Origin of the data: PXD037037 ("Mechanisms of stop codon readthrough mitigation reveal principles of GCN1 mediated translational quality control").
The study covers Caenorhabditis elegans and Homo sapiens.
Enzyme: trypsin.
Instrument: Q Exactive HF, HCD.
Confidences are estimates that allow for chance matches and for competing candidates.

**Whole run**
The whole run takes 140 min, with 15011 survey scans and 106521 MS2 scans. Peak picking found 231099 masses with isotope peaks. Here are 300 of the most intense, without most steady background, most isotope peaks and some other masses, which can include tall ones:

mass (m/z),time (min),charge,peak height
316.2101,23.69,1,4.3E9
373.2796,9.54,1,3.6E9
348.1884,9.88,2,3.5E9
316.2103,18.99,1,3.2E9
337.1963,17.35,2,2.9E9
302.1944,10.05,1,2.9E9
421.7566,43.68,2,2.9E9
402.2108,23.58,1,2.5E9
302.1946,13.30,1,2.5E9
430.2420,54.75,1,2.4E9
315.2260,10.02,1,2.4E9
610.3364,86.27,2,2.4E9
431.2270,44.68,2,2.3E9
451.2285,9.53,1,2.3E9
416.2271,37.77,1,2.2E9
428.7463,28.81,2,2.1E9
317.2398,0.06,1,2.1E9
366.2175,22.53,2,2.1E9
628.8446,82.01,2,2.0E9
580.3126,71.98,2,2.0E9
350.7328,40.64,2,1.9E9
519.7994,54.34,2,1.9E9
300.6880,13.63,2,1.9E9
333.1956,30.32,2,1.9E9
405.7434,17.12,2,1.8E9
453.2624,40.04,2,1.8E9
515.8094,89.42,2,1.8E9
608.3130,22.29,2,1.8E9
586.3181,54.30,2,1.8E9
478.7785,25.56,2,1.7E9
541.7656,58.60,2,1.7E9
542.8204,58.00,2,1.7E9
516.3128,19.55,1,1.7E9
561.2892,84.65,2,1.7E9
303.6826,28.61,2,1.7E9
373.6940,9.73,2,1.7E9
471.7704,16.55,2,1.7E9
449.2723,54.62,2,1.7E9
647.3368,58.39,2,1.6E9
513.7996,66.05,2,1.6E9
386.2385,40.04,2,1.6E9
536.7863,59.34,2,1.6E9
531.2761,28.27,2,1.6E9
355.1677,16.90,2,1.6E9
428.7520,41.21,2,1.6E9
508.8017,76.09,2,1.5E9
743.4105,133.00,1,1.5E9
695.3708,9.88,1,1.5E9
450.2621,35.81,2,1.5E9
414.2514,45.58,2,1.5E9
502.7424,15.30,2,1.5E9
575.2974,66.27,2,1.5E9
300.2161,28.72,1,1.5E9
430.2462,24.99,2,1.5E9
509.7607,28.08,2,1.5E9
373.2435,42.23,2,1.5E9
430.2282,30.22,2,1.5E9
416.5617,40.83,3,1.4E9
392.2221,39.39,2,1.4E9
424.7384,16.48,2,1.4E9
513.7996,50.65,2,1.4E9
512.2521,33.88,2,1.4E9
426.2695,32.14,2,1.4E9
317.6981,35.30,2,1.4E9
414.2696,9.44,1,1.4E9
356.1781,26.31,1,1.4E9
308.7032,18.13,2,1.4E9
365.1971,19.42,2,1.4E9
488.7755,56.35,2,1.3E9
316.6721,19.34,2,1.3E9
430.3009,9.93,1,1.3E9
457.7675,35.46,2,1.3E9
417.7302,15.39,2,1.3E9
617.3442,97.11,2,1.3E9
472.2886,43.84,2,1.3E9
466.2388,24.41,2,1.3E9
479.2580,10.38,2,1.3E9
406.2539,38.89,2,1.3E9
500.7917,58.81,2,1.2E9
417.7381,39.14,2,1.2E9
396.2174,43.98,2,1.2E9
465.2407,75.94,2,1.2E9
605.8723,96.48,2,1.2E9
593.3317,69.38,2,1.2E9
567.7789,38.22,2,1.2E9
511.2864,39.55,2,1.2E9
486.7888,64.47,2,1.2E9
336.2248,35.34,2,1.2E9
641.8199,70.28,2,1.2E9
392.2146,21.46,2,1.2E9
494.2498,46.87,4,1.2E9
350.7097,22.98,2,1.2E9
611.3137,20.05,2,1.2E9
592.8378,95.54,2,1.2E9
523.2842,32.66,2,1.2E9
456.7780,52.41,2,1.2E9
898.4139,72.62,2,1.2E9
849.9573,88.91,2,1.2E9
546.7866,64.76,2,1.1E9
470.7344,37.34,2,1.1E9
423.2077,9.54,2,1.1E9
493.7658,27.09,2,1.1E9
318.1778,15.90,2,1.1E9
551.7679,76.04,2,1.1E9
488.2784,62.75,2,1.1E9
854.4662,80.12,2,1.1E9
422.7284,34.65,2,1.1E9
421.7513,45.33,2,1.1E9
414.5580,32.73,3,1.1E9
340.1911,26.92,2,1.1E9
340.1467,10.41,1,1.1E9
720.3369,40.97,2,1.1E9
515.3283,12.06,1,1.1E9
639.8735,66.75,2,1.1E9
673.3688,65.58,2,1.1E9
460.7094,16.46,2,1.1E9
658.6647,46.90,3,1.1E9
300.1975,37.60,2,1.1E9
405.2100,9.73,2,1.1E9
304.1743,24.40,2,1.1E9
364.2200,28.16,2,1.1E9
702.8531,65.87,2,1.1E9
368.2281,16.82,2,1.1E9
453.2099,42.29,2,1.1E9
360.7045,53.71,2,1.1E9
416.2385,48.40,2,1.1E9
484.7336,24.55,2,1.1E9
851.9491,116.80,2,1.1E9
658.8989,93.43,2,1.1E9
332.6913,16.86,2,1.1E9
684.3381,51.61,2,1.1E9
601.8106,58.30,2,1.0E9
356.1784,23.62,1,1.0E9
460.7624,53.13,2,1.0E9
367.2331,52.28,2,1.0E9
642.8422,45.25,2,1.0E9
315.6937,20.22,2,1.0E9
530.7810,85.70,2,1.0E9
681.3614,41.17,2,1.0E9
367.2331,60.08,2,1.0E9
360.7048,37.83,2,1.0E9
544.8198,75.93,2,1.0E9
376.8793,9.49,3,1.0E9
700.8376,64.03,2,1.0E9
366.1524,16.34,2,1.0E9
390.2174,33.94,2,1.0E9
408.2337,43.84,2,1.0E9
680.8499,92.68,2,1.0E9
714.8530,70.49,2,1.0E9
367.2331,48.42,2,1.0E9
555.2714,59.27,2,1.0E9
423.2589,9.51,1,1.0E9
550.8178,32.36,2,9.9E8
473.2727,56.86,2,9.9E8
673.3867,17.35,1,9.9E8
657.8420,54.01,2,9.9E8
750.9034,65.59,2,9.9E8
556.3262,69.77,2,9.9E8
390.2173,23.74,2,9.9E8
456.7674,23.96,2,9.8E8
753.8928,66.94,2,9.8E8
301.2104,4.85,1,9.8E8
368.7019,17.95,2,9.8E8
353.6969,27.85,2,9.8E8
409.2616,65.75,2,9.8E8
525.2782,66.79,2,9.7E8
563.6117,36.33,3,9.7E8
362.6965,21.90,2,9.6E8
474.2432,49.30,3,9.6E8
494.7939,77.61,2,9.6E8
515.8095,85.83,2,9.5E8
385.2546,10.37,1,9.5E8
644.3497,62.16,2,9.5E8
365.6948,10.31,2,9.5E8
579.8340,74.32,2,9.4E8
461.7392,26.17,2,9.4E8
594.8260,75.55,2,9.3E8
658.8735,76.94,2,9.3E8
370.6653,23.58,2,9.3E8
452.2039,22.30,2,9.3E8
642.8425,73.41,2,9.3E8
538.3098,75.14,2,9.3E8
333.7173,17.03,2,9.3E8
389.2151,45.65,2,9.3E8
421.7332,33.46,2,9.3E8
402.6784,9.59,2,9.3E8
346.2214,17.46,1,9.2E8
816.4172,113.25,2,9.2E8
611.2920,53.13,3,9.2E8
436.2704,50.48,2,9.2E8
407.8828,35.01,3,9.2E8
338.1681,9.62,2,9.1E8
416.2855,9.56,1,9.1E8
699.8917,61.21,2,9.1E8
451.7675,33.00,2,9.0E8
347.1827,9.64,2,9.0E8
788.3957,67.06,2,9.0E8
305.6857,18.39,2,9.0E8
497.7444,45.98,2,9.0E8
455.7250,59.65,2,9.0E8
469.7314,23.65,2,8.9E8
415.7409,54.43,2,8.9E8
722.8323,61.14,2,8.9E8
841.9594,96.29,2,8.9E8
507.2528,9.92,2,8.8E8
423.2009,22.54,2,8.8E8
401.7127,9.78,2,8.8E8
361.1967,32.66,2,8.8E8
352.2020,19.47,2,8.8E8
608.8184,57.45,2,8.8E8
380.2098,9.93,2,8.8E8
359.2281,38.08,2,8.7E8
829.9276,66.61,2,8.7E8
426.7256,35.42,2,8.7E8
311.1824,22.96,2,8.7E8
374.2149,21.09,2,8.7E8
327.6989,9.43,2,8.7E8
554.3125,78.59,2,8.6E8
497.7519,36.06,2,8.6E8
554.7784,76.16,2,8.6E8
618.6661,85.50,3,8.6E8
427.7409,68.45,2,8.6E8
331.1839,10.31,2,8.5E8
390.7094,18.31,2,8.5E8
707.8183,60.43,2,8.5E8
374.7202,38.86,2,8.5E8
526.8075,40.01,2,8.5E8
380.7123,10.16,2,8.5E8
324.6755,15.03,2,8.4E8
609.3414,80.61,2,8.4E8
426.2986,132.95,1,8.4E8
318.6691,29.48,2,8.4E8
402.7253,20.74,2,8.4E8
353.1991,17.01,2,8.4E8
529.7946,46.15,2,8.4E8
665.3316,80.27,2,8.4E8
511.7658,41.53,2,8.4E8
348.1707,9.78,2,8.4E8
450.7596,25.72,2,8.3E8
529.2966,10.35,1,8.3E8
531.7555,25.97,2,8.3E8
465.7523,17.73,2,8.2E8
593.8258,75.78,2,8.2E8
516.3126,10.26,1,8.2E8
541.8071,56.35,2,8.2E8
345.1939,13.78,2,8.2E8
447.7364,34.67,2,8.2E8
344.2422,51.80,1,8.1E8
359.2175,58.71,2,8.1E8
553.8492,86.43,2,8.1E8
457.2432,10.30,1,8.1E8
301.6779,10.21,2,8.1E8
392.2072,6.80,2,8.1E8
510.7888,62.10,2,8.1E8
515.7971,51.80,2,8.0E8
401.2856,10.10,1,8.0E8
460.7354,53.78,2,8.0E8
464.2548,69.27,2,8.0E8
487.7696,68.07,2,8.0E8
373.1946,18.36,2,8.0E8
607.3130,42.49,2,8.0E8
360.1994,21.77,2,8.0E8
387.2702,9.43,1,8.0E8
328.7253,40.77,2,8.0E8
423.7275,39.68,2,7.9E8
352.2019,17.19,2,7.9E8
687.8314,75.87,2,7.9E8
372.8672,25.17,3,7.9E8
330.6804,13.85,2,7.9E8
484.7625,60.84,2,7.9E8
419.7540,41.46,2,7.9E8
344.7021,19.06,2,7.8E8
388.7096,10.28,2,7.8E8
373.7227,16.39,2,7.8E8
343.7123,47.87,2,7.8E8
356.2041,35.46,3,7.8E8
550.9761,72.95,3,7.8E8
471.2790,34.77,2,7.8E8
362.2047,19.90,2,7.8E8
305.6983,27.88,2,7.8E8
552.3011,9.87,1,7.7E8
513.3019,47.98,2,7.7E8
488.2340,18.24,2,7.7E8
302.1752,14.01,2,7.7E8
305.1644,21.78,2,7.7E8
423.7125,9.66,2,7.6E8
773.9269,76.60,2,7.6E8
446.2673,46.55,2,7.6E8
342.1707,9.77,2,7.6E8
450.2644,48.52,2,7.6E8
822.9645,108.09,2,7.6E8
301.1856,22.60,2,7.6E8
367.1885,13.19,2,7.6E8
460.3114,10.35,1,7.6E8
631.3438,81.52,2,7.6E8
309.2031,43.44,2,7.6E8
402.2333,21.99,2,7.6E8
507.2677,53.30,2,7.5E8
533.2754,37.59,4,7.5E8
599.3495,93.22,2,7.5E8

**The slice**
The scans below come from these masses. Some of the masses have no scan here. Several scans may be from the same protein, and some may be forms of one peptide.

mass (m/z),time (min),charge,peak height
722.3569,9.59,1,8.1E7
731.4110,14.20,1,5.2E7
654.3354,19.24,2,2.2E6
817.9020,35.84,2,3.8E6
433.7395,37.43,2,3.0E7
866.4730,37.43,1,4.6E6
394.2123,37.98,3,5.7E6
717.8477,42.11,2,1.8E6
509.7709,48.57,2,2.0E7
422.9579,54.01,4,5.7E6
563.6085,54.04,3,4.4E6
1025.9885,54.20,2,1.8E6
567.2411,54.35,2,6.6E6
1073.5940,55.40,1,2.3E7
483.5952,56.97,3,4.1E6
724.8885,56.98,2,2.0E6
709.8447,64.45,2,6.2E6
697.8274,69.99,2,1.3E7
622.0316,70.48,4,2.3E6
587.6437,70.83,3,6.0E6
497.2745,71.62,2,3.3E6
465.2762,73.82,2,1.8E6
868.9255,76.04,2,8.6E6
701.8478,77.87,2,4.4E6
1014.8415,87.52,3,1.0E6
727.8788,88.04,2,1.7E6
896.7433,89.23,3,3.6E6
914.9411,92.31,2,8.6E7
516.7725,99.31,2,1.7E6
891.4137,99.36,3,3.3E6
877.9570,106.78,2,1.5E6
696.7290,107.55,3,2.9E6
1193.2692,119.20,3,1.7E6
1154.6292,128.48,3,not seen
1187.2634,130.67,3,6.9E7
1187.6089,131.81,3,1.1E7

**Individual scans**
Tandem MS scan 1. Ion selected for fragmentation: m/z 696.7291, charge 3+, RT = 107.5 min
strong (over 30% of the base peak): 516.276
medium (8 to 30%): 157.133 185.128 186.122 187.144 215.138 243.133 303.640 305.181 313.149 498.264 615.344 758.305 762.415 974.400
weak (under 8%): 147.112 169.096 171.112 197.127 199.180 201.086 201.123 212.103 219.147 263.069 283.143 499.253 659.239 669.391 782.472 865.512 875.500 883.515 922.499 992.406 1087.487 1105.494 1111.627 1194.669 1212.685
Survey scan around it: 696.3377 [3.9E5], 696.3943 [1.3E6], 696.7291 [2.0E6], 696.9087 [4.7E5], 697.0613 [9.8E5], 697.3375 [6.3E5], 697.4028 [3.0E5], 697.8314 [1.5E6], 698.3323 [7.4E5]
Assignment: DLTELVQRRITYLQNPK as its M+1 isotope - 0.40; DHGIPLKITKNQQVPSGQK - 0.20
Source protein: Alpha-(1,6)-fucosyltransferase (FUT8, Q9BYC5, Homo sapiens), if the peptide is right
Ion assignments, assuming the first: y1 = 147.112, a2 = 201.123, y6 = 762.415, b15++ = 922.499, b9 = 1111.627

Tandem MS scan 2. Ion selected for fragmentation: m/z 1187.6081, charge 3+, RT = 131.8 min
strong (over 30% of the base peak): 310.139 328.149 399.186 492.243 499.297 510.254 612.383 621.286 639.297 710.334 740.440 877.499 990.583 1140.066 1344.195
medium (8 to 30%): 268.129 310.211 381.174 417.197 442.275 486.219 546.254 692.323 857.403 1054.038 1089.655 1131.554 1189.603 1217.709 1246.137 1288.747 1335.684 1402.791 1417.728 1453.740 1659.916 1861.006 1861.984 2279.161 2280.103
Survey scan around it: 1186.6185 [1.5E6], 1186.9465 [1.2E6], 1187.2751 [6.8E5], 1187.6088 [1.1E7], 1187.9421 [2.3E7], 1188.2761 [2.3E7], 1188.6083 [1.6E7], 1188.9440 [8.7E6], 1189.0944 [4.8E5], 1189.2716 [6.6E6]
Assignment: QLSPTEAFPVLVGDMDNSGSLNAQVIHQLGPGLR - 0.99
Source protein: Mitochondrial import receptor subunit TOM40 homolog (TOMM40, O96008, Homo sapiens)
Ion assignments: PTE-H2O internal = 310.139, PVL internal = 310.211, PTE internal = 328.149, PTEA internal = 399.186, y4 = 442.275, y5 = 499.297, b5-NH3 = 510.254, PTEAF internal = 546.254, y6 = 612.383, b6-NH3 = 639.297, b7-NH3 = 710.334, y7 = 740.440, b8-NH3 = 857.403, y8 = 877.499, y9 = 990.583, y20++ = 1054.038, y10 = 1089.655, y22-NH3++ = 1131.554, y22++ = 1140.066, y23++ = 1189.603, y11 = 1217.709, y24++ = 1246.137, y12 = 1288.747, y26-NH3++ = 1335.684, y26++ = 1344.195, y13 = 1402.791, y27++ = 1417.728, y16 = 1659.916, y18 = 1861.006

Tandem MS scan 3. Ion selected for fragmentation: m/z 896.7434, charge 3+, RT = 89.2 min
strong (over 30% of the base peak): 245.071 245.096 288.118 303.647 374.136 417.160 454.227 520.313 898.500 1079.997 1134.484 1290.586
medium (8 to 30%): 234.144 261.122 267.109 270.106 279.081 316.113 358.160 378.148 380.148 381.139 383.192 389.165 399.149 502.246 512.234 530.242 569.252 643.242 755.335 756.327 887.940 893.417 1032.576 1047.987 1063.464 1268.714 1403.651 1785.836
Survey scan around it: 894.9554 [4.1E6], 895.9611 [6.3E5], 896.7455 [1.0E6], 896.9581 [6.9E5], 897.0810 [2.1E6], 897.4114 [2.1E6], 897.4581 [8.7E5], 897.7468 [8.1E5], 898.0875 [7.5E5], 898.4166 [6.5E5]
Assignment: TADEIPM[Oxidation]EPGDIIGVAGNHWDGYSK - 0.99
Source protein: Alpha-(1,6)-fucosyltransferase (FUT8, Q9BYC5, Homo sapiens)
Ion assignments: y2 = 234.144, PM[Oxidation] internal = 245.096, b3-H2O = 270.106, b3 = 288.118, ADE internal = 316.113, DEI internal = 358.160, PM[Oxidation]E internal = 374.136, PGDI internal = 383.192, a4 = 389.165, b4-H2O = 399.149, b4 = 417.160, y4 = 454.227, a5 = 502.246, b5-H2O = 512.234, b5 = 530.242, y5 = 569.252, y6 = 755.335, b7-H2O = 756.327, y17++ = 893.417, y20-CH4SO++ = 1047.987, y9 = 1063.464, y20++ = 1079.997, y10 = 1134.484, y12 = 1290.586, y13 = 1403.651, y17 = 1785.836

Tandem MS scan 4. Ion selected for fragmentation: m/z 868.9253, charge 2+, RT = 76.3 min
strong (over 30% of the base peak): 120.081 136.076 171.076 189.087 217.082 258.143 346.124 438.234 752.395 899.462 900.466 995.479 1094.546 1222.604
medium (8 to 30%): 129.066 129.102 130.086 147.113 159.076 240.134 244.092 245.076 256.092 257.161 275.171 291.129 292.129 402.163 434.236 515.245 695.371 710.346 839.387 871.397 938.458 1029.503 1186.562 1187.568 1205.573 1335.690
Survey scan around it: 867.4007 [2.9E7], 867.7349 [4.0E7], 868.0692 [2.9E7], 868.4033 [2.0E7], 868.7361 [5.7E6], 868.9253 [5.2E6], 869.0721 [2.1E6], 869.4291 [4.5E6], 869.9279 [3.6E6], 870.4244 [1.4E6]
Assignment: ASDQLQVGVEFEASTR - 0.99
Source protein: Mitochondrial import receptor subunit TOM40 homolog (TOMM40, O96008, Homo sapiens)
Ion assignments: imm. F = 120.081, b2 = 159.076, b3-H2O = 256.092, b4 = 402.163, y4 = 434.236, b5 = 515.245, y6 = 710.346, y7 = 839.387, y8 = 938.458, y9 = 995.479, y10 = 1094.546, y11-NH3 = 1205.573, y11 = 1222.604, y12 = 1335.690

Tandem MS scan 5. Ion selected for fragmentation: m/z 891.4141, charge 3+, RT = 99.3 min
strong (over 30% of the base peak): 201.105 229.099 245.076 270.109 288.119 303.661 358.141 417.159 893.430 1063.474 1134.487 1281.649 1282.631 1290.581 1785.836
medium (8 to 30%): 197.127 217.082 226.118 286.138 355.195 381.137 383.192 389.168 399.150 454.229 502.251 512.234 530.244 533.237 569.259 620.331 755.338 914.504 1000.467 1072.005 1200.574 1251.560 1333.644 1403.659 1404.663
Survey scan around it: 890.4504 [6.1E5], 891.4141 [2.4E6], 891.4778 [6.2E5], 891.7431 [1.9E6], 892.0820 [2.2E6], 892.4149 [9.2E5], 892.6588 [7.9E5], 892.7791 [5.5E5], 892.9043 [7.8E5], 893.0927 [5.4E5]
Against scan 3, the neutral mass is about 15.99 Da lighter. The peaks in common include that scan's y5, y6, y9, y10, y12, y13, y17 and y17++. Shifted by that mass, divided by the ion's charge: scan 3's y20++ to 1072.005.
Assignment: TADEIPMEPGDIIGVAGNHWDGYSK - 0.90
Source protein: Alpha-(1,6)-fucosyltransferase (FUT8, Q9BYC5, Homo sapiens)
Ion assignments: PM-CO internal = 201.105, DE-CO internal = 217.082, PM internal = 229.099, DE internal = 245.076, b3-H2O = 270.109, GDI internal = 286.138, b3 = 288.119, PME internal = 358.141, PGDI internal = 383.192, a4 = 389.168, b4-H2O = 399.150, b4 = 417.159, y4 = 454.229, a5 = 502.251, b5-H2O = 512.234, b5 = 530.244, y5 = 569.259, y6 = 755.338, y17++ = 893.430, y9 = 1063.474, y20++ = 1072.005, y10 = 1134.487, b12-H2O = 1251.560, y12 = 1290.581, y13 = 1403.659, y13 isotope = 1404.663, y17 = 1785.836

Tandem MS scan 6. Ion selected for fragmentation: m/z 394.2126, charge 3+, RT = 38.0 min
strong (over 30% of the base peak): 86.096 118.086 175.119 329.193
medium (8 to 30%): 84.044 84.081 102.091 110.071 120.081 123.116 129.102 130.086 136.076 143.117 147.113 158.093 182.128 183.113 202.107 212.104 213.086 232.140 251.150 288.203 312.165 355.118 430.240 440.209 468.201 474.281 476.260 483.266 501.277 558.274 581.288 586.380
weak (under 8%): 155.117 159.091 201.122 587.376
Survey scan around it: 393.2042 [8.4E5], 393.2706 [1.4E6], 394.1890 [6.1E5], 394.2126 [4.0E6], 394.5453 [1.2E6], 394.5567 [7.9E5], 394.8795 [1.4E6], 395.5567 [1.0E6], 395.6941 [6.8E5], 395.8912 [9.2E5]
Assignment: GC[Carbamidomethyl]HLLVATPGR - 0.99
Source protein: ATP-dependent RNA helicase DDX3X (DDX3X, O00571, Homo sapiens) (or a close relative)
Ion assignments: imm. L/I = 86.096, imm. H = 110.071, y1-NH3 = 158.093, y1 = 175.119, y2 = 232.140, HL internal = 251.150, y3-NH3 = 312.165, y3 = 329.193, b3 = 355.118, y4 = 430.240, a4 = 440.209, b4 = 468.201, y5-H2O = 483.266, y5 = 501.277, b5 = 581.288

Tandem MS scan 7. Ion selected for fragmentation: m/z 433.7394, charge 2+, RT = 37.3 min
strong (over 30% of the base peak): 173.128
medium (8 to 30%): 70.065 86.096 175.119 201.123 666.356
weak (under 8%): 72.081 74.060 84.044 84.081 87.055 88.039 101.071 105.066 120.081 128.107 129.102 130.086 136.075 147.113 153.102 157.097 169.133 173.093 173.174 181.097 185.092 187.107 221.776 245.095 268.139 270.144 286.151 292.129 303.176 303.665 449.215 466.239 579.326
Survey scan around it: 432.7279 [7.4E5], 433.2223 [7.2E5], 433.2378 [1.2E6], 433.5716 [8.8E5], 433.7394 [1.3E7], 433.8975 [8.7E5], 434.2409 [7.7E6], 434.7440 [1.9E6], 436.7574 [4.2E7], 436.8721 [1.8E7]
Assignment: SISLYQR - 0.99
Source protein: Protein FAM210A (FAM210A, Q96ND0, Homo sapiens)
Ion assignments: imm. Q-NH3 = 84.044, imm. L/I = 86.096, imm. Q = 101.071, imm. Y = 136.075, a2 = 173.128, y1 = 175.119, b2 = 201.123, b3-H2O = 270.144, y2-NH3 = 286.151, YQ internal = 292.129, y2 = 303.176, y3-NH3 = 449.215, y3 = 466.239, y4 = 579.326, y5 = 666.356

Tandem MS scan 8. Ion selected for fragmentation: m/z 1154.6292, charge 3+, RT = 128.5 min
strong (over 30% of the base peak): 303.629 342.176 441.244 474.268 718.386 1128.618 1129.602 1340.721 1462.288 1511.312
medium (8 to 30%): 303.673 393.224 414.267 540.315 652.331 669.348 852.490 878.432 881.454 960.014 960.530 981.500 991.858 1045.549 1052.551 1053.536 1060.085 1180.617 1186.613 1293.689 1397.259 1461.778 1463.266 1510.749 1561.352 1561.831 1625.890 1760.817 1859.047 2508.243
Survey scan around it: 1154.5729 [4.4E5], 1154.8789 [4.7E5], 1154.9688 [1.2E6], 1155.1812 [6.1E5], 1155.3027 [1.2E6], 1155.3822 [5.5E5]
Assignment: NVQVVELPIVDSLHPRPPYLPLAVPEDLADR - 0.90
Source protein: Alpha-(1,6)-fucosyltransferase (FUT8, Q9BYC5, Homo sapiens)
Ion assignments: b3 = 342.176, b4 = 441.244, y4 = 474.268, b5 = 540.315, b6-NH3 = 652.331, b6 = 669.348, y17++ = 960.014, y20++ = 1128.618, b12 = 1293.689, y24++ = 1340.721, y25++ = 1397.259, y26++ = 1461.778, y26++ isotope = 1462.288, y27++ = 1511.312

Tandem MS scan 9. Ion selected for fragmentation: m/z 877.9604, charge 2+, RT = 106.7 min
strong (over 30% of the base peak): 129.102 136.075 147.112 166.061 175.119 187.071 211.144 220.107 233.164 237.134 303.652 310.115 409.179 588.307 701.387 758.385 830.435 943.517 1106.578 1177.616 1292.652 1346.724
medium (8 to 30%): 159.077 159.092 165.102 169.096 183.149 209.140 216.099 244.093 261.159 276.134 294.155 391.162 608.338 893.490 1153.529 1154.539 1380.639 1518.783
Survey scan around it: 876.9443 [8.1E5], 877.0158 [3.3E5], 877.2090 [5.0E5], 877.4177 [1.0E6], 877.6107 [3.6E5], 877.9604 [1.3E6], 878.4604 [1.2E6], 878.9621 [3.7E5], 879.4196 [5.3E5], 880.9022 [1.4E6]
Assignment: VHGDPAVWWVSQFVK - 0.75
Source protein: Alpha-(1,6)-fucosyltransferase (FUT8, Q9BYC5, Homo sapiens), if the peptide is right
Ion assignments: y1-H2O = 129.102, y1 = 147.112, imm. W = 159.092, a2 = 209.140, b2 = 237.134, b3 = 294.155, HGD internal = 310.115, b4 = 409.179, y5 = 608.338, y7 = 893.490, y11 = 1346.724, y13 = 1518.783

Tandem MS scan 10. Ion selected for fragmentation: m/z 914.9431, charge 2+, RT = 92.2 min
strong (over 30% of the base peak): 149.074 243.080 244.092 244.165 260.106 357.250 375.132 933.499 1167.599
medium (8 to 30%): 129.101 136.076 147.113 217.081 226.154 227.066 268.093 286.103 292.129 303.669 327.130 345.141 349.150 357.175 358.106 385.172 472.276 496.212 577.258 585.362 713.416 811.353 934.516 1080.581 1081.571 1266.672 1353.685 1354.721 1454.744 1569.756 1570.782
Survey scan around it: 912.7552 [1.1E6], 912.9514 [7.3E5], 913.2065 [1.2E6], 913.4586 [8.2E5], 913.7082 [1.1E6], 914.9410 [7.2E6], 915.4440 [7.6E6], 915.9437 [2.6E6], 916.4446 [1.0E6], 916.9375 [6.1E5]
Assignment: MQDTSVSFGYQLDLPK - 0.99
Source protein: Mitochondrial import receptor subunit TOM40 homolog (TOMM40, O96008, Homo sapiens)
Ion assignments: y1-H2O = 129.101, imm. Y = 136.076, y1 = 147.113, DT internal = 217.081, y2-H2O = 226.154, b2-NH3 = 243.080, QD internal = 244.092, y2 = 244.165, b2 = 260.106, YQ internal = 292.129, QDT-H2O internal = 327.130, QDT internal = 345.141, GYQ internal = 349.150, QLD internal = 357.175, y3 = 357.250, b3-NH3 = 358.106, b3 = 375.132, y4 = 472.276, y5 = 585.362, y6 = 713.416, y8 = 933.499, y9 = 1080.581, y10 = 1167.599, y11 = 1266.672, y12 = 1353.685, y13 = 1454.744, y14 = 1569.756

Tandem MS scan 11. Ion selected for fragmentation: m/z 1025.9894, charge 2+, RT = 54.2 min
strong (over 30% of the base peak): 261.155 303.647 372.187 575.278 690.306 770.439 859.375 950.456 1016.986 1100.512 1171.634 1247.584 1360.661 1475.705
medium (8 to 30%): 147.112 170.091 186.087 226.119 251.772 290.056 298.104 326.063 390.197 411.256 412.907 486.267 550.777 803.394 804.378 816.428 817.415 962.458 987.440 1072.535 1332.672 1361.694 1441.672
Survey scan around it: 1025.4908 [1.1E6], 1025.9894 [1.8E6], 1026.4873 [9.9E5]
Assignment: RTVEEEDQIFLDGQENK as its M+1 isotope - 0.99
Source protein: Nuclear envelope pore membrane protein POM 121 (POM121, Q96HA1, Homo sapiens) (or a close relative)
Ion assignments: y1 = 147.112, GQ internal = 186.087, y2 = 261.155, y3-H2O = 372.187, y3 = 390.197, b4 = 486.267, y5 = 575.278, y6 = 690.306, y7 = 803.394, b7 = 859.375, y8 = 950.456, b8 = 987.440, parent-NH3++ = 1016.986, b9 = 1100.512, b10 = 1247.584, a11 = 1332.672, b11 = 1360.661, b12 = 1475.705

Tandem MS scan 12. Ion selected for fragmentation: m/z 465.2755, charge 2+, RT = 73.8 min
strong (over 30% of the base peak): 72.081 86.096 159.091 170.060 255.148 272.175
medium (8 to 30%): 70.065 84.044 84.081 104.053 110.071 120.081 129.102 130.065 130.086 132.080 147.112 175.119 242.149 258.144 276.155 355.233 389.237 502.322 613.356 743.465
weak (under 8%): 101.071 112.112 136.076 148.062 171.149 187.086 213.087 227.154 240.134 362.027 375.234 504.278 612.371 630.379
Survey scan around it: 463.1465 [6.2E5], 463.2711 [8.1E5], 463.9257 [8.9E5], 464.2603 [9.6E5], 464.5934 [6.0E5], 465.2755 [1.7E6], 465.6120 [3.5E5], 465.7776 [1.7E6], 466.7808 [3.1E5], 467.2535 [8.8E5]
Assignment: WIQLLEK - 0.99
Source protein: Nesprin-2 (SYNE2, Q8WXH0, Homo sapiens)
Ion assignments: imm. E-H2O = 84.044, imm. K-NH3 = 84.081, imm. L/I = 86.096, imm. Q = 101.071, y1-H2O = 129.102, y1-NH3 = 130.086, y1 = 147.112, imm. W = 159.091, IQ internal = 242.149, y2-H2O = 258.144, a2 = 272.175, y2 = 276.155, IQL internal = 355.233, y3 = 389.237, y4 = 502.322, y5-H2O = 612.371, y5-NH3 = 613.356, y5 = 630.379, y6 = 743.465

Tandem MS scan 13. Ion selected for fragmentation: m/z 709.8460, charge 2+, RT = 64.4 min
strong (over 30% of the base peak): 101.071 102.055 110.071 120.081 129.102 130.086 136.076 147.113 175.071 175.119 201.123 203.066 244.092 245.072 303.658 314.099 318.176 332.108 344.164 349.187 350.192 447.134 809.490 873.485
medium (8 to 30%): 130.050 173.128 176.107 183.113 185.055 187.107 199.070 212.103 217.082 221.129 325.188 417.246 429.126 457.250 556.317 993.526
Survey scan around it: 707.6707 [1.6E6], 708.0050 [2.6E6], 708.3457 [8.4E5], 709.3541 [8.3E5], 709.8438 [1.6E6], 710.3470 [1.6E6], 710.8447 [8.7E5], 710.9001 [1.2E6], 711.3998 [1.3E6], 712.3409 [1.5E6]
Assignment: DSEDVPM[Oxidation]VLVGNK - 0.99
Source protein: GTPase KRas (KRAS, P01116, Homo sapiens)
Ion assignments: imm. E = 102.055, y1-H2O = 129.102, y1-NH3 = 130.086, y1 = 147.113, a2 = 175.071, b2-H2O = 185.055, b2 = 203.066, b3-H2O = 314.099, y3 = 318.176, b3 = 332.108, VPM[Oxidation] internal = 344.164, y4 = 417.246, b4-H2O = 429.126, b4 = 447.134, PM[Oxidation]VL internal = 457.250, PM[Oxidation]VLV internal = 556.317, y8-CH4SO = 809.490, y8 = 873.485

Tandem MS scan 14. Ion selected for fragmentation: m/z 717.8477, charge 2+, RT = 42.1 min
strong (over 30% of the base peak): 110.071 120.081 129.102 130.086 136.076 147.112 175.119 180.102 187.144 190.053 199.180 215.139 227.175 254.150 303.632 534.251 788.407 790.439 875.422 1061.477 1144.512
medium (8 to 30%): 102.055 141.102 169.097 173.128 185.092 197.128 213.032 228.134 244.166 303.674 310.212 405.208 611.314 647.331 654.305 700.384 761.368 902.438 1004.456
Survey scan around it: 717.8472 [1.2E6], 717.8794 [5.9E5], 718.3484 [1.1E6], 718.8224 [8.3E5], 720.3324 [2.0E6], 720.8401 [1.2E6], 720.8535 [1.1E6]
Assignment: LLM[Oxidation]GENNLETER - 0.99
Source protein: Beta-1,3-galactosyl-O-glycosyl-glycoprotein beta-1,6-N-acetylglucosaminyltransferase (GCNT1, Q02742, Homo sapiens)
Ion assignments: imm. E = 102.055, y1 = 175.119, a2 = 199.180, b2 = 227.175, b3-CH4SO = 310.212, y3 = 405.208, y4 = 534.251, y5 = 647.331, y6 = 761.368, y7 = 875.422, y8 = 1004.456, y9 = 1061.477, y10-CH4SO = 1144.512

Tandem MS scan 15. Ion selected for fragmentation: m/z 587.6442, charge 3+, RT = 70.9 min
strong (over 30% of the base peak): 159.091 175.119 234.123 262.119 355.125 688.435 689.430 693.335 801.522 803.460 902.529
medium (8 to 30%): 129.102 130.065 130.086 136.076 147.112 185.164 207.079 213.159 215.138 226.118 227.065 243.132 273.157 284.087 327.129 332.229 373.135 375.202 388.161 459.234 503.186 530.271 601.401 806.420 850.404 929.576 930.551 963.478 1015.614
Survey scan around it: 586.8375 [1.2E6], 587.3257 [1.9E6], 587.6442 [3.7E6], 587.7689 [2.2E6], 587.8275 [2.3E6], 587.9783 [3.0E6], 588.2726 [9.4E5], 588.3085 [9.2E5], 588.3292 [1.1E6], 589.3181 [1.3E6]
Assignment: GSVDSNWIVGATLEK[Carbamidomethyl]K - 0.40
Source protein: Mitochondrial import receptor subunit TOM40 homolog (TOMM40, O96008, Homo sapiens), if the peptide is right
Ion assignments: y1-H2O = 129.102, y1-NH3 = 130.086, y1 = 147.112, imm. W = 159.091, b3-H2O = 226.118, y2 = 332.229, SNW internal = 388.161, DSNW internal = 503.186, y7 = 803.460, y8 = 902.529, y9 = 1015.614

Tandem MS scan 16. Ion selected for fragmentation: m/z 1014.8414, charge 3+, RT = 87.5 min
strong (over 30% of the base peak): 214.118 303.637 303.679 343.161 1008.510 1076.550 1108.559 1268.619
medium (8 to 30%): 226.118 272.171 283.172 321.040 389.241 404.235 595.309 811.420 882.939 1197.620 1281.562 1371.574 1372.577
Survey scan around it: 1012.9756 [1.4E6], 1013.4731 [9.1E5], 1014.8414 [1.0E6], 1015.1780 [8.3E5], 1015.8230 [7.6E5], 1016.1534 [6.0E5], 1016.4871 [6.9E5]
Assignment: VNELQNQPLELDTM[Oxidation]LRNEQLEEIEK as its M+1 isotope - 0.55
Source protein: Nesprin-2 (SYNE2, Q8WXH0, Homo sapiens), if the peptide is right
Ion assignments: b2 = 214.118, b3 = 343.161, y3 = 389.241, parent-H2O+++ = 1008.510, y18++ = 1108.559

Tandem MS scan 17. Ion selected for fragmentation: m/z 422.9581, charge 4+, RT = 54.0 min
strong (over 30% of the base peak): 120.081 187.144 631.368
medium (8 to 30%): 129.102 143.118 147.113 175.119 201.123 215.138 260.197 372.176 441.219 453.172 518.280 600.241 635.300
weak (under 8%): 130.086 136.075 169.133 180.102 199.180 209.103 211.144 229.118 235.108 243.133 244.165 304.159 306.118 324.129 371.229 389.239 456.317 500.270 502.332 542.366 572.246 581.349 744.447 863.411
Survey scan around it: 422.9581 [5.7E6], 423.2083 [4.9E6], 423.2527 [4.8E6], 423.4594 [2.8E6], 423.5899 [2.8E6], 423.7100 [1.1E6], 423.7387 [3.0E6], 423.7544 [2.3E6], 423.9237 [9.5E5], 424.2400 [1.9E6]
Assignment: HADEFLLDLGHHER - 0.99
Source protein: Alpha-(1,6)-fucosyltransferase (FUT8, Q9BYC5, Homo sapiens)
Ion assignments: imm. F = 120.081, y1 = 175.119, b2 = 209.103, y2 = 304.159, b3-H2O = 306.118, b3 = 324.129, y3 = 441.219, b4 = 453.172, a5 = 572.246, b5 = 600.241, y5 = 635.300, y7 = 863.411

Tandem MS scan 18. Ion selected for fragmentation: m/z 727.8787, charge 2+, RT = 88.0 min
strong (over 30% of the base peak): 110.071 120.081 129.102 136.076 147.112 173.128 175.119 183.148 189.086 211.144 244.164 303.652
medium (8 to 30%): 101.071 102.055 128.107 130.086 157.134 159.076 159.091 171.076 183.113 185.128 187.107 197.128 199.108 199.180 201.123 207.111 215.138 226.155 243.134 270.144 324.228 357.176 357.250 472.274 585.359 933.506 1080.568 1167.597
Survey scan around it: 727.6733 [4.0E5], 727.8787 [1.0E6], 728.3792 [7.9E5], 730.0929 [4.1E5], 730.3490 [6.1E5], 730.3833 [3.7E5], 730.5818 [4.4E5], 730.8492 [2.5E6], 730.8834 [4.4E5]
Relative to scan 10, the neutral mass is about 374.13 Da lighter. The peaks in common include scan 10's y1, y2, y3, y4, y5, y8, y9 and y10.
Assignment: TSVSFGYQLDLPK - 0.99
Source protein: Mitochondrial import receptor subunit TOM40 homolog (TOMM40, O96008, Homo sapiens)
Ion assignments: imm. Q = 101.071, imm. F = 120.081, y1-H2O = 129.102, y1-NH3 = 130.086, imm. Y = 136.076, y1 = 147.112, b2-H2O = 171.076, LP-CO internal = 183.148, SV internal = 187.107, b2 = 189.086, LP internal = 211.144, y2-H2O = 226.155, y2 = 244.164, b3-H2O = 270.144, b4-H2O = 357.176, y3 = 357.250, y4 = 472.274, y5 = 585.359, y8 = 933.506, y9 = 1080.568, y10 = 1167.597

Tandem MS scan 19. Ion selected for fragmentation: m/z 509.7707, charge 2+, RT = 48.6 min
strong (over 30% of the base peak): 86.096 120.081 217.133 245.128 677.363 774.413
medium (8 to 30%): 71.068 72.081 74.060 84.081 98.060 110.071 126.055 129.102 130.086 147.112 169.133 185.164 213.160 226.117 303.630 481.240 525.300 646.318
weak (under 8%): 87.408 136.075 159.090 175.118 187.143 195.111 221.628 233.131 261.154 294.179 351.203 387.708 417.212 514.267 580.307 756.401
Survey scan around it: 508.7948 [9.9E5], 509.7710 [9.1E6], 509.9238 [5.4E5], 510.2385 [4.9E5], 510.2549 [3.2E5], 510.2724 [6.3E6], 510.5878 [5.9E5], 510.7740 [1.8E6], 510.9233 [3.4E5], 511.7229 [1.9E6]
Assignment: FPPPVGYNK - 0.99
Source protein: Fragile X messenger ribonucleoprotein 1 (FMR1, Q06787, Homo sapiens)
Ion assignments: imm. V = 72.081, imm. K-NH3 = 84.081, imm. F = 120.081, y1-H2O = 129.102, y1-NH3 = 130.086, imm. Y = 136.075, y1 = 147.112, PP internal = 195.111, a2 = 217.133, b2 = 245.128, y2 = 261.154, PPV internal = 294.179, PPVG internal = 351.203, y7++ = 387.708, PVGY internal = 417.212, y4 = 481.240, PPVGY internal = 514.267, y5 = 580.307, y6 = 677.363, y7 = 774.413

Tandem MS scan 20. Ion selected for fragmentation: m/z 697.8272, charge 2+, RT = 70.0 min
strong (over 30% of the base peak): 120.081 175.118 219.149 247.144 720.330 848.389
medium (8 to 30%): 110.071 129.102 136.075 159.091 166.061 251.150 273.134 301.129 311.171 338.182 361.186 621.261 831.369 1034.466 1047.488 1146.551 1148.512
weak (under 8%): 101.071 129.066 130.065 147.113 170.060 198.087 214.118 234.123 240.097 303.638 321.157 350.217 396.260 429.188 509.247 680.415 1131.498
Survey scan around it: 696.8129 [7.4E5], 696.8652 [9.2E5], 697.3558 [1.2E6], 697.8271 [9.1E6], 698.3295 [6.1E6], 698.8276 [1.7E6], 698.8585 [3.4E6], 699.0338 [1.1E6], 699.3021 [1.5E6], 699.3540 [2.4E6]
Assignment: FVNWQVD[Dehydrated]GEYR - 0.75; FVNWQVDGE[Dehydrated]YR - 0.15
Source protein: Mitochondrial import receptor subunit TOM40 homolog (TOMM40, O96008, Homo sapiens)
Ion assignments, assuming the first: imm. Q = 101.071, imm. F = 120.081, imm. Y = 136.075, imm. W = 159.091, y1 = 175.118, VN internal = 214.118, a2 = 219.149, b2 = 247.144, NW-CO internal = 273.134, NW internal = 301.129, y2-NH3 = 321.157, y2 = 338.182, b3 = 361.186, NWQ internal = 429.188, y5 = 621.261, y6 = 720.330, y7-NH3 = 831.369, y7 = 848.389, y8 = 1034.466, y9 = 1148.512

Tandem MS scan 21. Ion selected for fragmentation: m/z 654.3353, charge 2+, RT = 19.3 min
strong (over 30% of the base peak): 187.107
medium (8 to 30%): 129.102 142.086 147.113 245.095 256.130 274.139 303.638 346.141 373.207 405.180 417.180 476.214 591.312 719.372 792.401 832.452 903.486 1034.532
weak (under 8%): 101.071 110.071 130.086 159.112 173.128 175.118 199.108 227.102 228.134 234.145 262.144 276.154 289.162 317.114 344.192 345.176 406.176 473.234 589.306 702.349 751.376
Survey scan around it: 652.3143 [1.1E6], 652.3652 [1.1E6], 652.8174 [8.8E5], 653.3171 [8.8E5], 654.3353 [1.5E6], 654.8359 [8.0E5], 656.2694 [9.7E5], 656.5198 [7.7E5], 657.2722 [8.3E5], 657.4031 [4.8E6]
Assignment: SK[Carboxymethyl]MAIQTQQSK - 0.75
Source protein: Mitochondrial import receptor subunit TOM40 homolog (TOMM40, O96008, Homo sapiens), if the peptide is right
Ion assignments: imm. Q = 101.071, y1-H2O = 129.102, y1-NH3 = 130.086, y1 = 147.113, y2 = 234.145, b2-H2O = 256.130, b2 = 274.139, y3-H2O = 344.192, y3-NH3 = 345.176, b3 = 405.180, y4-NH3 = 473.234, b4 = 476.214, b5 = 589.306, y5 = 591.312, y6-NH3 = 702.349, y6 = 719.372, y7 = 832.452, y8 = 903.486, y9 = 1034.532

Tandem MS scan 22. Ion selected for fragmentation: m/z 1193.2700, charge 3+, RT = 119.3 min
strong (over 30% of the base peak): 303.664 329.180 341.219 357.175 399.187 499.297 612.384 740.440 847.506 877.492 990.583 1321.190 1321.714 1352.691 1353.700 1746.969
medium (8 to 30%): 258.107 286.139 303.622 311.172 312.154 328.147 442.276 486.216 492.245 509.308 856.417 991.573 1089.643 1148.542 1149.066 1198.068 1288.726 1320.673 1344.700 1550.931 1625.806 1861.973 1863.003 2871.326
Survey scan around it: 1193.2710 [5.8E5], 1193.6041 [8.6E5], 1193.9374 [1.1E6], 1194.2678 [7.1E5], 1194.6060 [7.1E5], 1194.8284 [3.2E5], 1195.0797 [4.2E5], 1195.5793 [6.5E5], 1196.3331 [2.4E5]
Relative to scan 2, the neutral mass is about 16.99 Da heavier. Recurring here: that scan's y4, y5, y6, y7, y8, y9, y10 and y12. Moved by the same mass, divided by the ion's charge: that scan's y22++ to 1148.542, y26++ to 1352.691.
Assignment: QLSPTEAFPVLVGDM[Oxidation]DN[Deamidated]SGSLNAQVIHQLGPGLR - 0.65; QLSPTEAFPVLVGDM[Oxidation]DNSGSLN[Deamidated]AQVIHQLGPGLR - 0.20
Source protein: Mitochondrial import receptor subunit TOM40 homolog (TOMM40, O96008, Homo sapiens)
Ion assignments, assuming the first: SPT internal = 286.139, b3-H2O = 311.172, b3-NH3 = 312.154, PTE internal = 328.147, b3 = 329.180, QVI internal = 341.219, PTEA internal = 399.187, y4 = 442.276, y5 = 499.297, y6 = 612.384, y7 = 740.440, b8-H2O = 856.417, y8 = 877.492, y9 = 990.583, y10 = 1089.643, y22++ = 1148.542, y23++ = 1198.068, y12 = 1288.726, b13-H2O = 1321.714, y26++ = 1352.691, y17 = 1746.969, y18 = 1861.973

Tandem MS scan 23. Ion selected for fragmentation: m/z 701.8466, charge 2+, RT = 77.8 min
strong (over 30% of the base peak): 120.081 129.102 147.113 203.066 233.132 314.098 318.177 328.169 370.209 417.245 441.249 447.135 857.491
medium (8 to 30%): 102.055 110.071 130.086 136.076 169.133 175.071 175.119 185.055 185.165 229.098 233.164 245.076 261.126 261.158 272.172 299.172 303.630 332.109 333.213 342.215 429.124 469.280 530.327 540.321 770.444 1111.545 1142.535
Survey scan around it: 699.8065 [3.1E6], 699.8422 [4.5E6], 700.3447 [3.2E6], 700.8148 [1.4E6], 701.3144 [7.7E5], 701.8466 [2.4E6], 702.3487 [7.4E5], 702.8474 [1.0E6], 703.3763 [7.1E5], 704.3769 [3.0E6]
Against scan 13, this peptide measures about 16.00 Da lighter. The peaks in common include scan 13's b2, b3, b4, y1, y3 and y4. Shifted by that mass: that scan's y8 to 857.491.
Assignment: DSEDVPMVLVGNK - 0.99
Source protein: GTPase KRas (KRAS, P01116, Homo sapiens)
Ion assignments: imm. E = 102.055, y1-H2O = 129.102, y1-NH3 = 130.086, y1 = 147.113, a2 = 175.071, b2-H2O = 185.055, b2 = 203.066, PM internal = 229.098, ED internal = 245.076, y2 = 261.158, b3-H2O = 314.098, y3 = 318.177, VPM internal = 328.169, b3 = 332.109, y4 = 417.245, b4-H2O = 429.124, PMVL internal = 441.249, b4 = 447.135, y5 = 530.327, PMVLV internal = 540.321, y8 = 857.491, b11 = 1142.535

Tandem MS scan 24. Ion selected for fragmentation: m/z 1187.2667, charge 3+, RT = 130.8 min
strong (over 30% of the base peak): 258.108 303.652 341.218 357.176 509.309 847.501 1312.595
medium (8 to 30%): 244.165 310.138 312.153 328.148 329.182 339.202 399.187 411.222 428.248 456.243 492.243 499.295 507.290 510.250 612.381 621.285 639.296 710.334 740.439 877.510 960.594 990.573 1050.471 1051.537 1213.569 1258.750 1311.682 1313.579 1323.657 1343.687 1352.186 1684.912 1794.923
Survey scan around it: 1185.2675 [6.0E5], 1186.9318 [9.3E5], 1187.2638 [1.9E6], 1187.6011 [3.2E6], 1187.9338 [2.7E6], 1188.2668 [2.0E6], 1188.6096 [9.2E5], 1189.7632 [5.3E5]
Against scan 2, the neutral mass is about 1.02 Da lighter. Shared peaks include that scan's y5, y6, y7, y8 and y9.
Assignment: [Gln->pyro-Glu]-QLSPTEAFPVLVGDM[Oxidation]DNSGSLNAQVIHQLGPGLR - 0.90
Source protein: Mitochondrial import receptor subunit TOM40 homolog (TOMM40, O96008, Homo sapiens)
Ion assignments: PTE-H2O internal = 310.138, b3 = 312.153, PTE internal = 328.148, QVI internal = 341.218, PTEA internal = 399.187, b5-H2O = 492.243, y5 = 499.295, b5 = 510.250, y6 = 612.381, b6-H2O = 621.285, b6 = 639.296, b7 = 710.334, y7 = 740.439, y8 = 877.510, y9 = 990.573, y26-NH3++ = 1343.687, y26++ = 1352.186

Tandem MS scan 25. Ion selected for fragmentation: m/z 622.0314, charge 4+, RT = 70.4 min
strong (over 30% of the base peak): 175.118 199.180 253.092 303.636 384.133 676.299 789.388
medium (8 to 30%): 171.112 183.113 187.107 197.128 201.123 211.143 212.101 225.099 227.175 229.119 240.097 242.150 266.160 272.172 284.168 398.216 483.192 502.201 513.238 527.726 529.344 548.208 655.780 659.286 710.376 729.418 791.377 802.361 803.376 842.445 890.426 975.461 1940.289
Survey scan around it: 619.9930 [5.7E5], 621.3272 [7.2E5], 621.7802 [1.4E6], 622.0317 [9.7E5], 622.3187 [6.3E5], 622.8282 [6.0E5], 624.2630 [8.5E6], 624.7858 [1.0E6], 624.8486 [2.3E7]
Assignment: DHMVTM[Oxidation]HDVLDAQWLYDNHK as its M+1 isotope - 0.90
Source protein: H/ACA ribonucleoprotein complex subunit DKC1 (DKC1, O60832, Homo sapiens)
Ion assignments: VT-H2O internal = 183.113, VT internal = 201.123, a2 = 225.099, LD internal = 229.119, b2 = 253.092, y2-H2O = 266.160, y2 = 284.168, b3 = 384.133, y3 = 398.216, b8-H2O++ = 483.192, y4 = 513.238, b11++ = 655.780, y5-NH3 = 659.286, y5 = 676.299, y6 = 789.388, y7 = 975.461

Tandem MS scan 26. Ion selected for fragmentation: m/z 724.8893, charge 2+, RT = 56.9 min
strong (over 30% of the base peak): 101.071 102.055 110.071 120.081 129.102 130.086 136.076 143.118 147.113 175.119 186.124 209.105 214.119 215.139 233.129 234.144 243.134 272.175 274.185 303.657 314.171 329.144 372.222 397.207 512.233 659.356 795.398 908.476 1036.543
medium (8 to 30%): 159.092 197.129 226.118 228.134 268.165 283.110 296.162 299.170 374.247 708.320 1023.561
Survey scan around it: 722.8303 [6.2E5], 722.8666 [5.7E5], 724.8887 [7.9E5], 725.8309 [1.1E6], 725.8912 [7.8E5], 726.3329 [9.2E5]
Assignment: ELAVQIYEEARK - 0.99
Source protein: ATP-dependent RNA helicase DDX3X (DDX3X, O00571, Homo sapiens) (or a close relative)
Ion assignments: imm. Q = 101.071, a1 = 102.055, y1-H2O = 129.102, y1-NH3 = 130.086, imm. Y = 136.076, y1 = 147.113, a2 = 215.139, b2 = 243.134, b3-H2O = 296.162, AVQ internal = 299.170, b3 = 314.171, y3 = 374.247, y6 = 795.398, y7 = 908.476, y8 = 1036.543

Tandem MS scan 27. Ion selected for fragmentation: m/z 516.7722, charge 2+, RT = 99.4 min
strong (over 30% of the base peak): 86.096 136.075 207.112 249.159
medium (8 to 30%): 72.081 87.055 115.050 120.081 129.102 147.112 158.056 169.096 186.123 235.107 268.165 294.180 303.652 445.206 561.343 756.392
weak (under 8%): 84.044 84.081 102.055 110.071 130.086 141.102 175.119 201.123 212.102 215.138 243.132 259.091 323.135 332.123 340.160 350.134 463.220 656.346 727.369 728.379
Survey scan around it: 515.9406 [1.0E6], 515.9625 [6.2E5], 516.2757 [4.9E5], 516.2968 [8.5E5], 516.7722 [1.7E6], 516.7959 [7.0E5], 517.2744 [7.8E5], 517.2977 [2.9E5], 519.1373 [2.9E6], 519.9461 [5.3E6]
Assignment: YLDFSLFK - 0.55
Source protein: Monocarboxylate transporter 2 (SLC16A7, O60669, Homo sapiens), if the peptide is right
Ion assignments: imm. K-NH3 = 84.081, imm. L/I = 86.096, imm. F = 120.081, y1-H2O = 129.102, y1-NH3 = 130.086, imm. Y = 136.075, y1 = 147.112, SL internal = 201.123, FS-CO internal = 207.112, FS internal = 235.107, a2 = 249.159, y2 = 294.180, DFS-H2O internal = 332.123, DFS internal = 350.134, LDFS internal = 463.220, y6 = 756.392

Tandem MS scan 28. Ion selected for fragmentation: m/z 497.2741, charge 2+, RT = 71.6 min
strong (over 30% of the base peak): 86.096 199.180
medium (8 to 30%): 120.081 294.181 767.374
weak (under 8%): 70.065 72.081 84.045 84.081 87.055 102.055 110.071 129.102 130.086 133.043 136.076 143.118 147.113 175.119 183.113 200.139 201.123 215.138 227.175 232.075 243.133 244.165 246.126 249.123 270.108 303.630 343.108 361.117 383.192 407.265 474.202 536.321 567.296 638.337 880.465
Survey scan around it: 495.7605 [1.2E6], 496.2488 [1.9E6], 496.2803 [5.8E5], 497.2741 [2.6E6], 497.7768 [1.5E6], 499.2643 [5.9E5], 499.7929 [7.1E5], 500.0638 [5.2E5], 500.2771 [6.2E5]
Assignment: LLEAC[Carbamidomethyl]IFK - 0.99
Source protein: Nesprin-2 (SYNE2, Q8WXH0, Homo sapiens)
Ion assignments: imm. E-H2O = 84.045, imm. K-NH3 = 84.081, imm. L/I = 86.096, imm. E = 102.055, imm. F = 120.081, y1-H2O = 129.102, y1-NH3 = 130.086, imm. C(cam) = 133.043, y1 = 147.113, a2 = 199.180, LE-CO internal = 215.138, b2 = 227.175, AC[Carbamidomethyl] internal = 232.075, LE internal = 243.133, y2 = 294.181, EAC[Carbamidomethyl]-H2O internal = 343.108, EAC[Carbamidomethyl] internal = 361.117, y3 = 407.265, LEAC[Carbamidomethyl] internal = 474.202, y4 = 567.296, y5 = 638.337, y6 = 767.374, y7 = 880.465

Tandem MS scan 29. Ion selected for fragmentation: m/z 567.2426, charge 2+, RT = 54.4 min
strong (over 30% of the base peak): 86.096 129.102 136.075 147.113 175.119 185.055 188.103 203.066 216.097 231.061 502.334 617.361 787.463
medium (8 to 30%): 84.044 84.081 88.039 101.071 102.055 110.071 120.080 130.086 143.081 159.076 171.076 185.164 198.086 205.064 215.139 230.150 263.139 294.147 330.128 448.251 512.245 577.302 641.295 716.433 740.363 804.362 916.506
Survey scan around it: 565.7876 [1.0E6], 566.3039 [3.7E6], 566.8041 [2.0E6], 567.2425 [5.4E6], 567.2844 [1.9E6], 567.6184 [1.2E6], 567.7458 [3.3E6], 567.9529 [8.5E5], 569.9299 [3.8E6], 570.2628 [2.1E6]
Assignment: DDVYEAFM[Oxidation]K - 0.99
Source protein: WW domain-binding protein 11 (WBP11, Q9Y2W2, Homo sapiens)
Ion assignments: imm. E-H2O = 84.044, imm. K-NH3 = 84.081, a1 = 88.039, imm. E = 102.055, imm. F = 120.080, y1-H2O = 129.102, y1-NH3 = 130.086, imm. Y = 136.075, y1 = 147.113, a2 = 203.066, y2-CH4SO = 230.150, b2 = 231.061, y2 = 294.147, b3 = 330.128, y4-CH4SO = 448.251, y5 = 641.295, y6-CH4SO = 740.363, y6 = 804.362
Likely interfering peptide: NTEAVDLITR, 2+, precursor 566.30. Ions: y1 = 175.119, b2 = 216.097, y4 = 502.334, y5 = 617.361, y6 = 716.433, y7 = 787.463, y8 = 916.506

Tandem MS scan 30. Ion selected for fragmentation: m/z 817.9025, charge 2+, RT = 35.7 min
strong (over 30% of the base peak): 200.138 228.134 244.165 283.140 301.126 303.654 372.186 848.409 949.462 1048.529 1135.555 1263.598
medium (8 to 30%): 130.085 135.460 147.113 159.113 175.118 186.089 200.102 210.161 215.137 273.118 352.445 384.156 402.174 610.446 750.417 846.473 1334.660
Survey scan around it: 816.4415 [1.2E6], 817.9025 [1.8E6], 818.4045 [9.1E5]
Assignment: VSNAQSVTSERETNI - 0.90
Source protein: Monocarboxylate transporter 2 (SLC16A7, O60669, Homo sapiens)
Ion assignments: a2 = 159.113, NA internal = 186.089, AQ internal = 200.102, y2-H2O = 228.134, SNA internal = 273.118, b3-H2O = 283.140, b4 = 372.186, y7 = 848.409, y8 = 949.462, y9 = 1048.529, y10 = 1135.555, y11 = 1263.598, y12 = 1334.660

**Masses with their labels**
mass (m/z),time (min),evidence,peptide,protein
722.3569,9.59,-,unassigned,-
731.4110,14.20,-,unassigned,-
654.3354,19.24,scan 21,SK[Carboxymethyl]MAIQTQQSK (uncertain),"TOMM40, if the peptide is right"
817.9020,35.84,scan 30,VSNAQSVTSERETNI,SLC16A7
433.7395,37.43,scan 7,SISLYQR,FAM210A
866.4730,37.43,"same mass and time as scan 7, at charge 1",SISLYQR,FAM210A
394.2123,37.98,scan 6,GC[Carbamidomethyl]HLLVATPGR,DDX3X (or a close relative)
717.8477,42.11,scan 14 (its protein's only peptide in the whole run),LLM[Oxidation]GENNLETER,GCNT1 (rests on one peptide)
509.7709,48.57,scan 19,FPPPVGYNK,FMR1
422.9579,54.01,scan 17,HADEFLLDLGHHER,FUT8
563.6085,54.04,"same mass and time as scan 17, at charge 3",HADEFLLDLGHHER,FUT8
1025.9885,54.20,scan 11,RTVEEEDQIFLDGQENK as its M+1 isotope,POM121 (or a close relative)
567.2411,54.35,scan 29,DDVYEAFM[Oxidation]K,WBP11
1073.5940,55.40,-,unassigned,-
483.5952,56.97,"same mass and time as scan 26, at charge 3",ELAVQIYEEARK,DDX3X (or a close relative)
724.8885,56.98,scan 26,ELAVQIYEEARK,DDX3X (or a close relative)
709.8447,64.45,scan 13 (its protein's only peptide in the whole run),DSEDVPM[Oxidation]VLVGNK,KRAS (rests on one peptide)
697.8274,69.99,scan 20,FVNWQVD[Dehydrated]GEYR (site uncertain),TOMM40
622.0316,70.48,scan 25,DHMVTM[Oxidation]HDVLDAQWLYDNHK as its M+1 isotope,DKC1
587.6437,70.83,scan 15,GSVDSNWIVGATLEK[Carbamidomethyl]K (only a guess),"TOMM40, if the peptide is right"
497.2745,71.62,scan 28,LLEAC[Carbamidomethyl]IFK,SYNE2
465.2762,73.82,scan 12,WIQLLEK,SYNE2
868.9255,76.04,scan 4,ASDQLQVGVEFEASTR,TOMM40
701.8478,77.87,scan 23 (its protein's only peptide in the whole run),DSEDVPMVLVGNK,KRAS (rests on one peptide)
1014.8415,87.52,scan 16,VNELQNQPLELDTM[Oxidation]LRNEQLEEIEK as its M+1 isotope (uncertain),"SYNE2, if the peptide is right"
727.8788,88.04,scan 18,TSVSFGYQLDLPK,TOMM40
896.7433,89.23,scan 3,TADEIPM[Oxidation]EPGDIIGVAGNHWDGYSK,FUT8
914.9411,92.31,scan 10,MQDTSVSFGYQLDLPK,TOMM40
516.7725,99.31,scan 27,YLDFSLFK (uncertain),"SLC16A7, if the peptide is right"
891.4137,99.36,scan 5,TADEIPMEPGDIIGVAGNHWDGYSK,FUT8
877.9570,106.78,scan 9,VHGDPAVWWVSQFVK (uncertain),"FUT8, if the peptide is right"
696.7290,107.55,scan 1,DLTELVQRRITYLQNPK as its M+1 isotope (only a guess),"FUT8, if the peptide is right"
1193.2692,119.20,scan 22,QLSPTEAFPVLVGDM[Oxidation]DN[Deamidated]SGSLNAQVIHQLGPGLR (site uncertain),TOMM40
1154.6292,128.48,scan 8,NVQVVELPIVDSLHPRPPYLPLAVPEDLADR,FUT8
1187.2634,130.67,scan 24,[Gln->pyro-Glu]-QLSPTEAFPVLVGDM[Oxidation]DNSGSLNAQVIHQLGPGLR,TOMM40
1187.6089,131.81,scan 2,QLSPTEAFPVLVGDMDNSGSLNAQVIHQLGPGLR,TOMM40

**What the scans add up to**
- Scans 2, 4, 10, 18, 20, 22 and 24: 5 peptides of Mitochondrial import receptor subunit TOM40 homolog (TOMM40, O96008, Homo sapiens). These scans cover residues 140-173, 185-195 and 278-309 of its 361 residues. Scans 15 and 21 may belong here too.
- Scans 3, 5, 8 and 17: 3 peptides of Alpha-(1,6)-fucosyltransferase (FUT8, Q9BYC5, Homo sapiens). These scans cover residues 148-161, 285-315 and 517-541 of its 575 residues. Scans 1 and 9 may belong here too.
- Scans 6 and 26: 2 peptides of ATP-dependent RNA helicase DDX3X (DDX3X, O00571, Homo sapiens). These scans cover residues 277-288 and 316-326 of its 662 residues. Each could also come from a close relative.
- Scans 12 and 28: 2 peptides of Nesprin-2 (SYNE2, Q8WXH0, Homo sapiens). These scans cover residues 1428-1435 and 5605-5611 of its 6885 residues. Scan 16 may belong here too.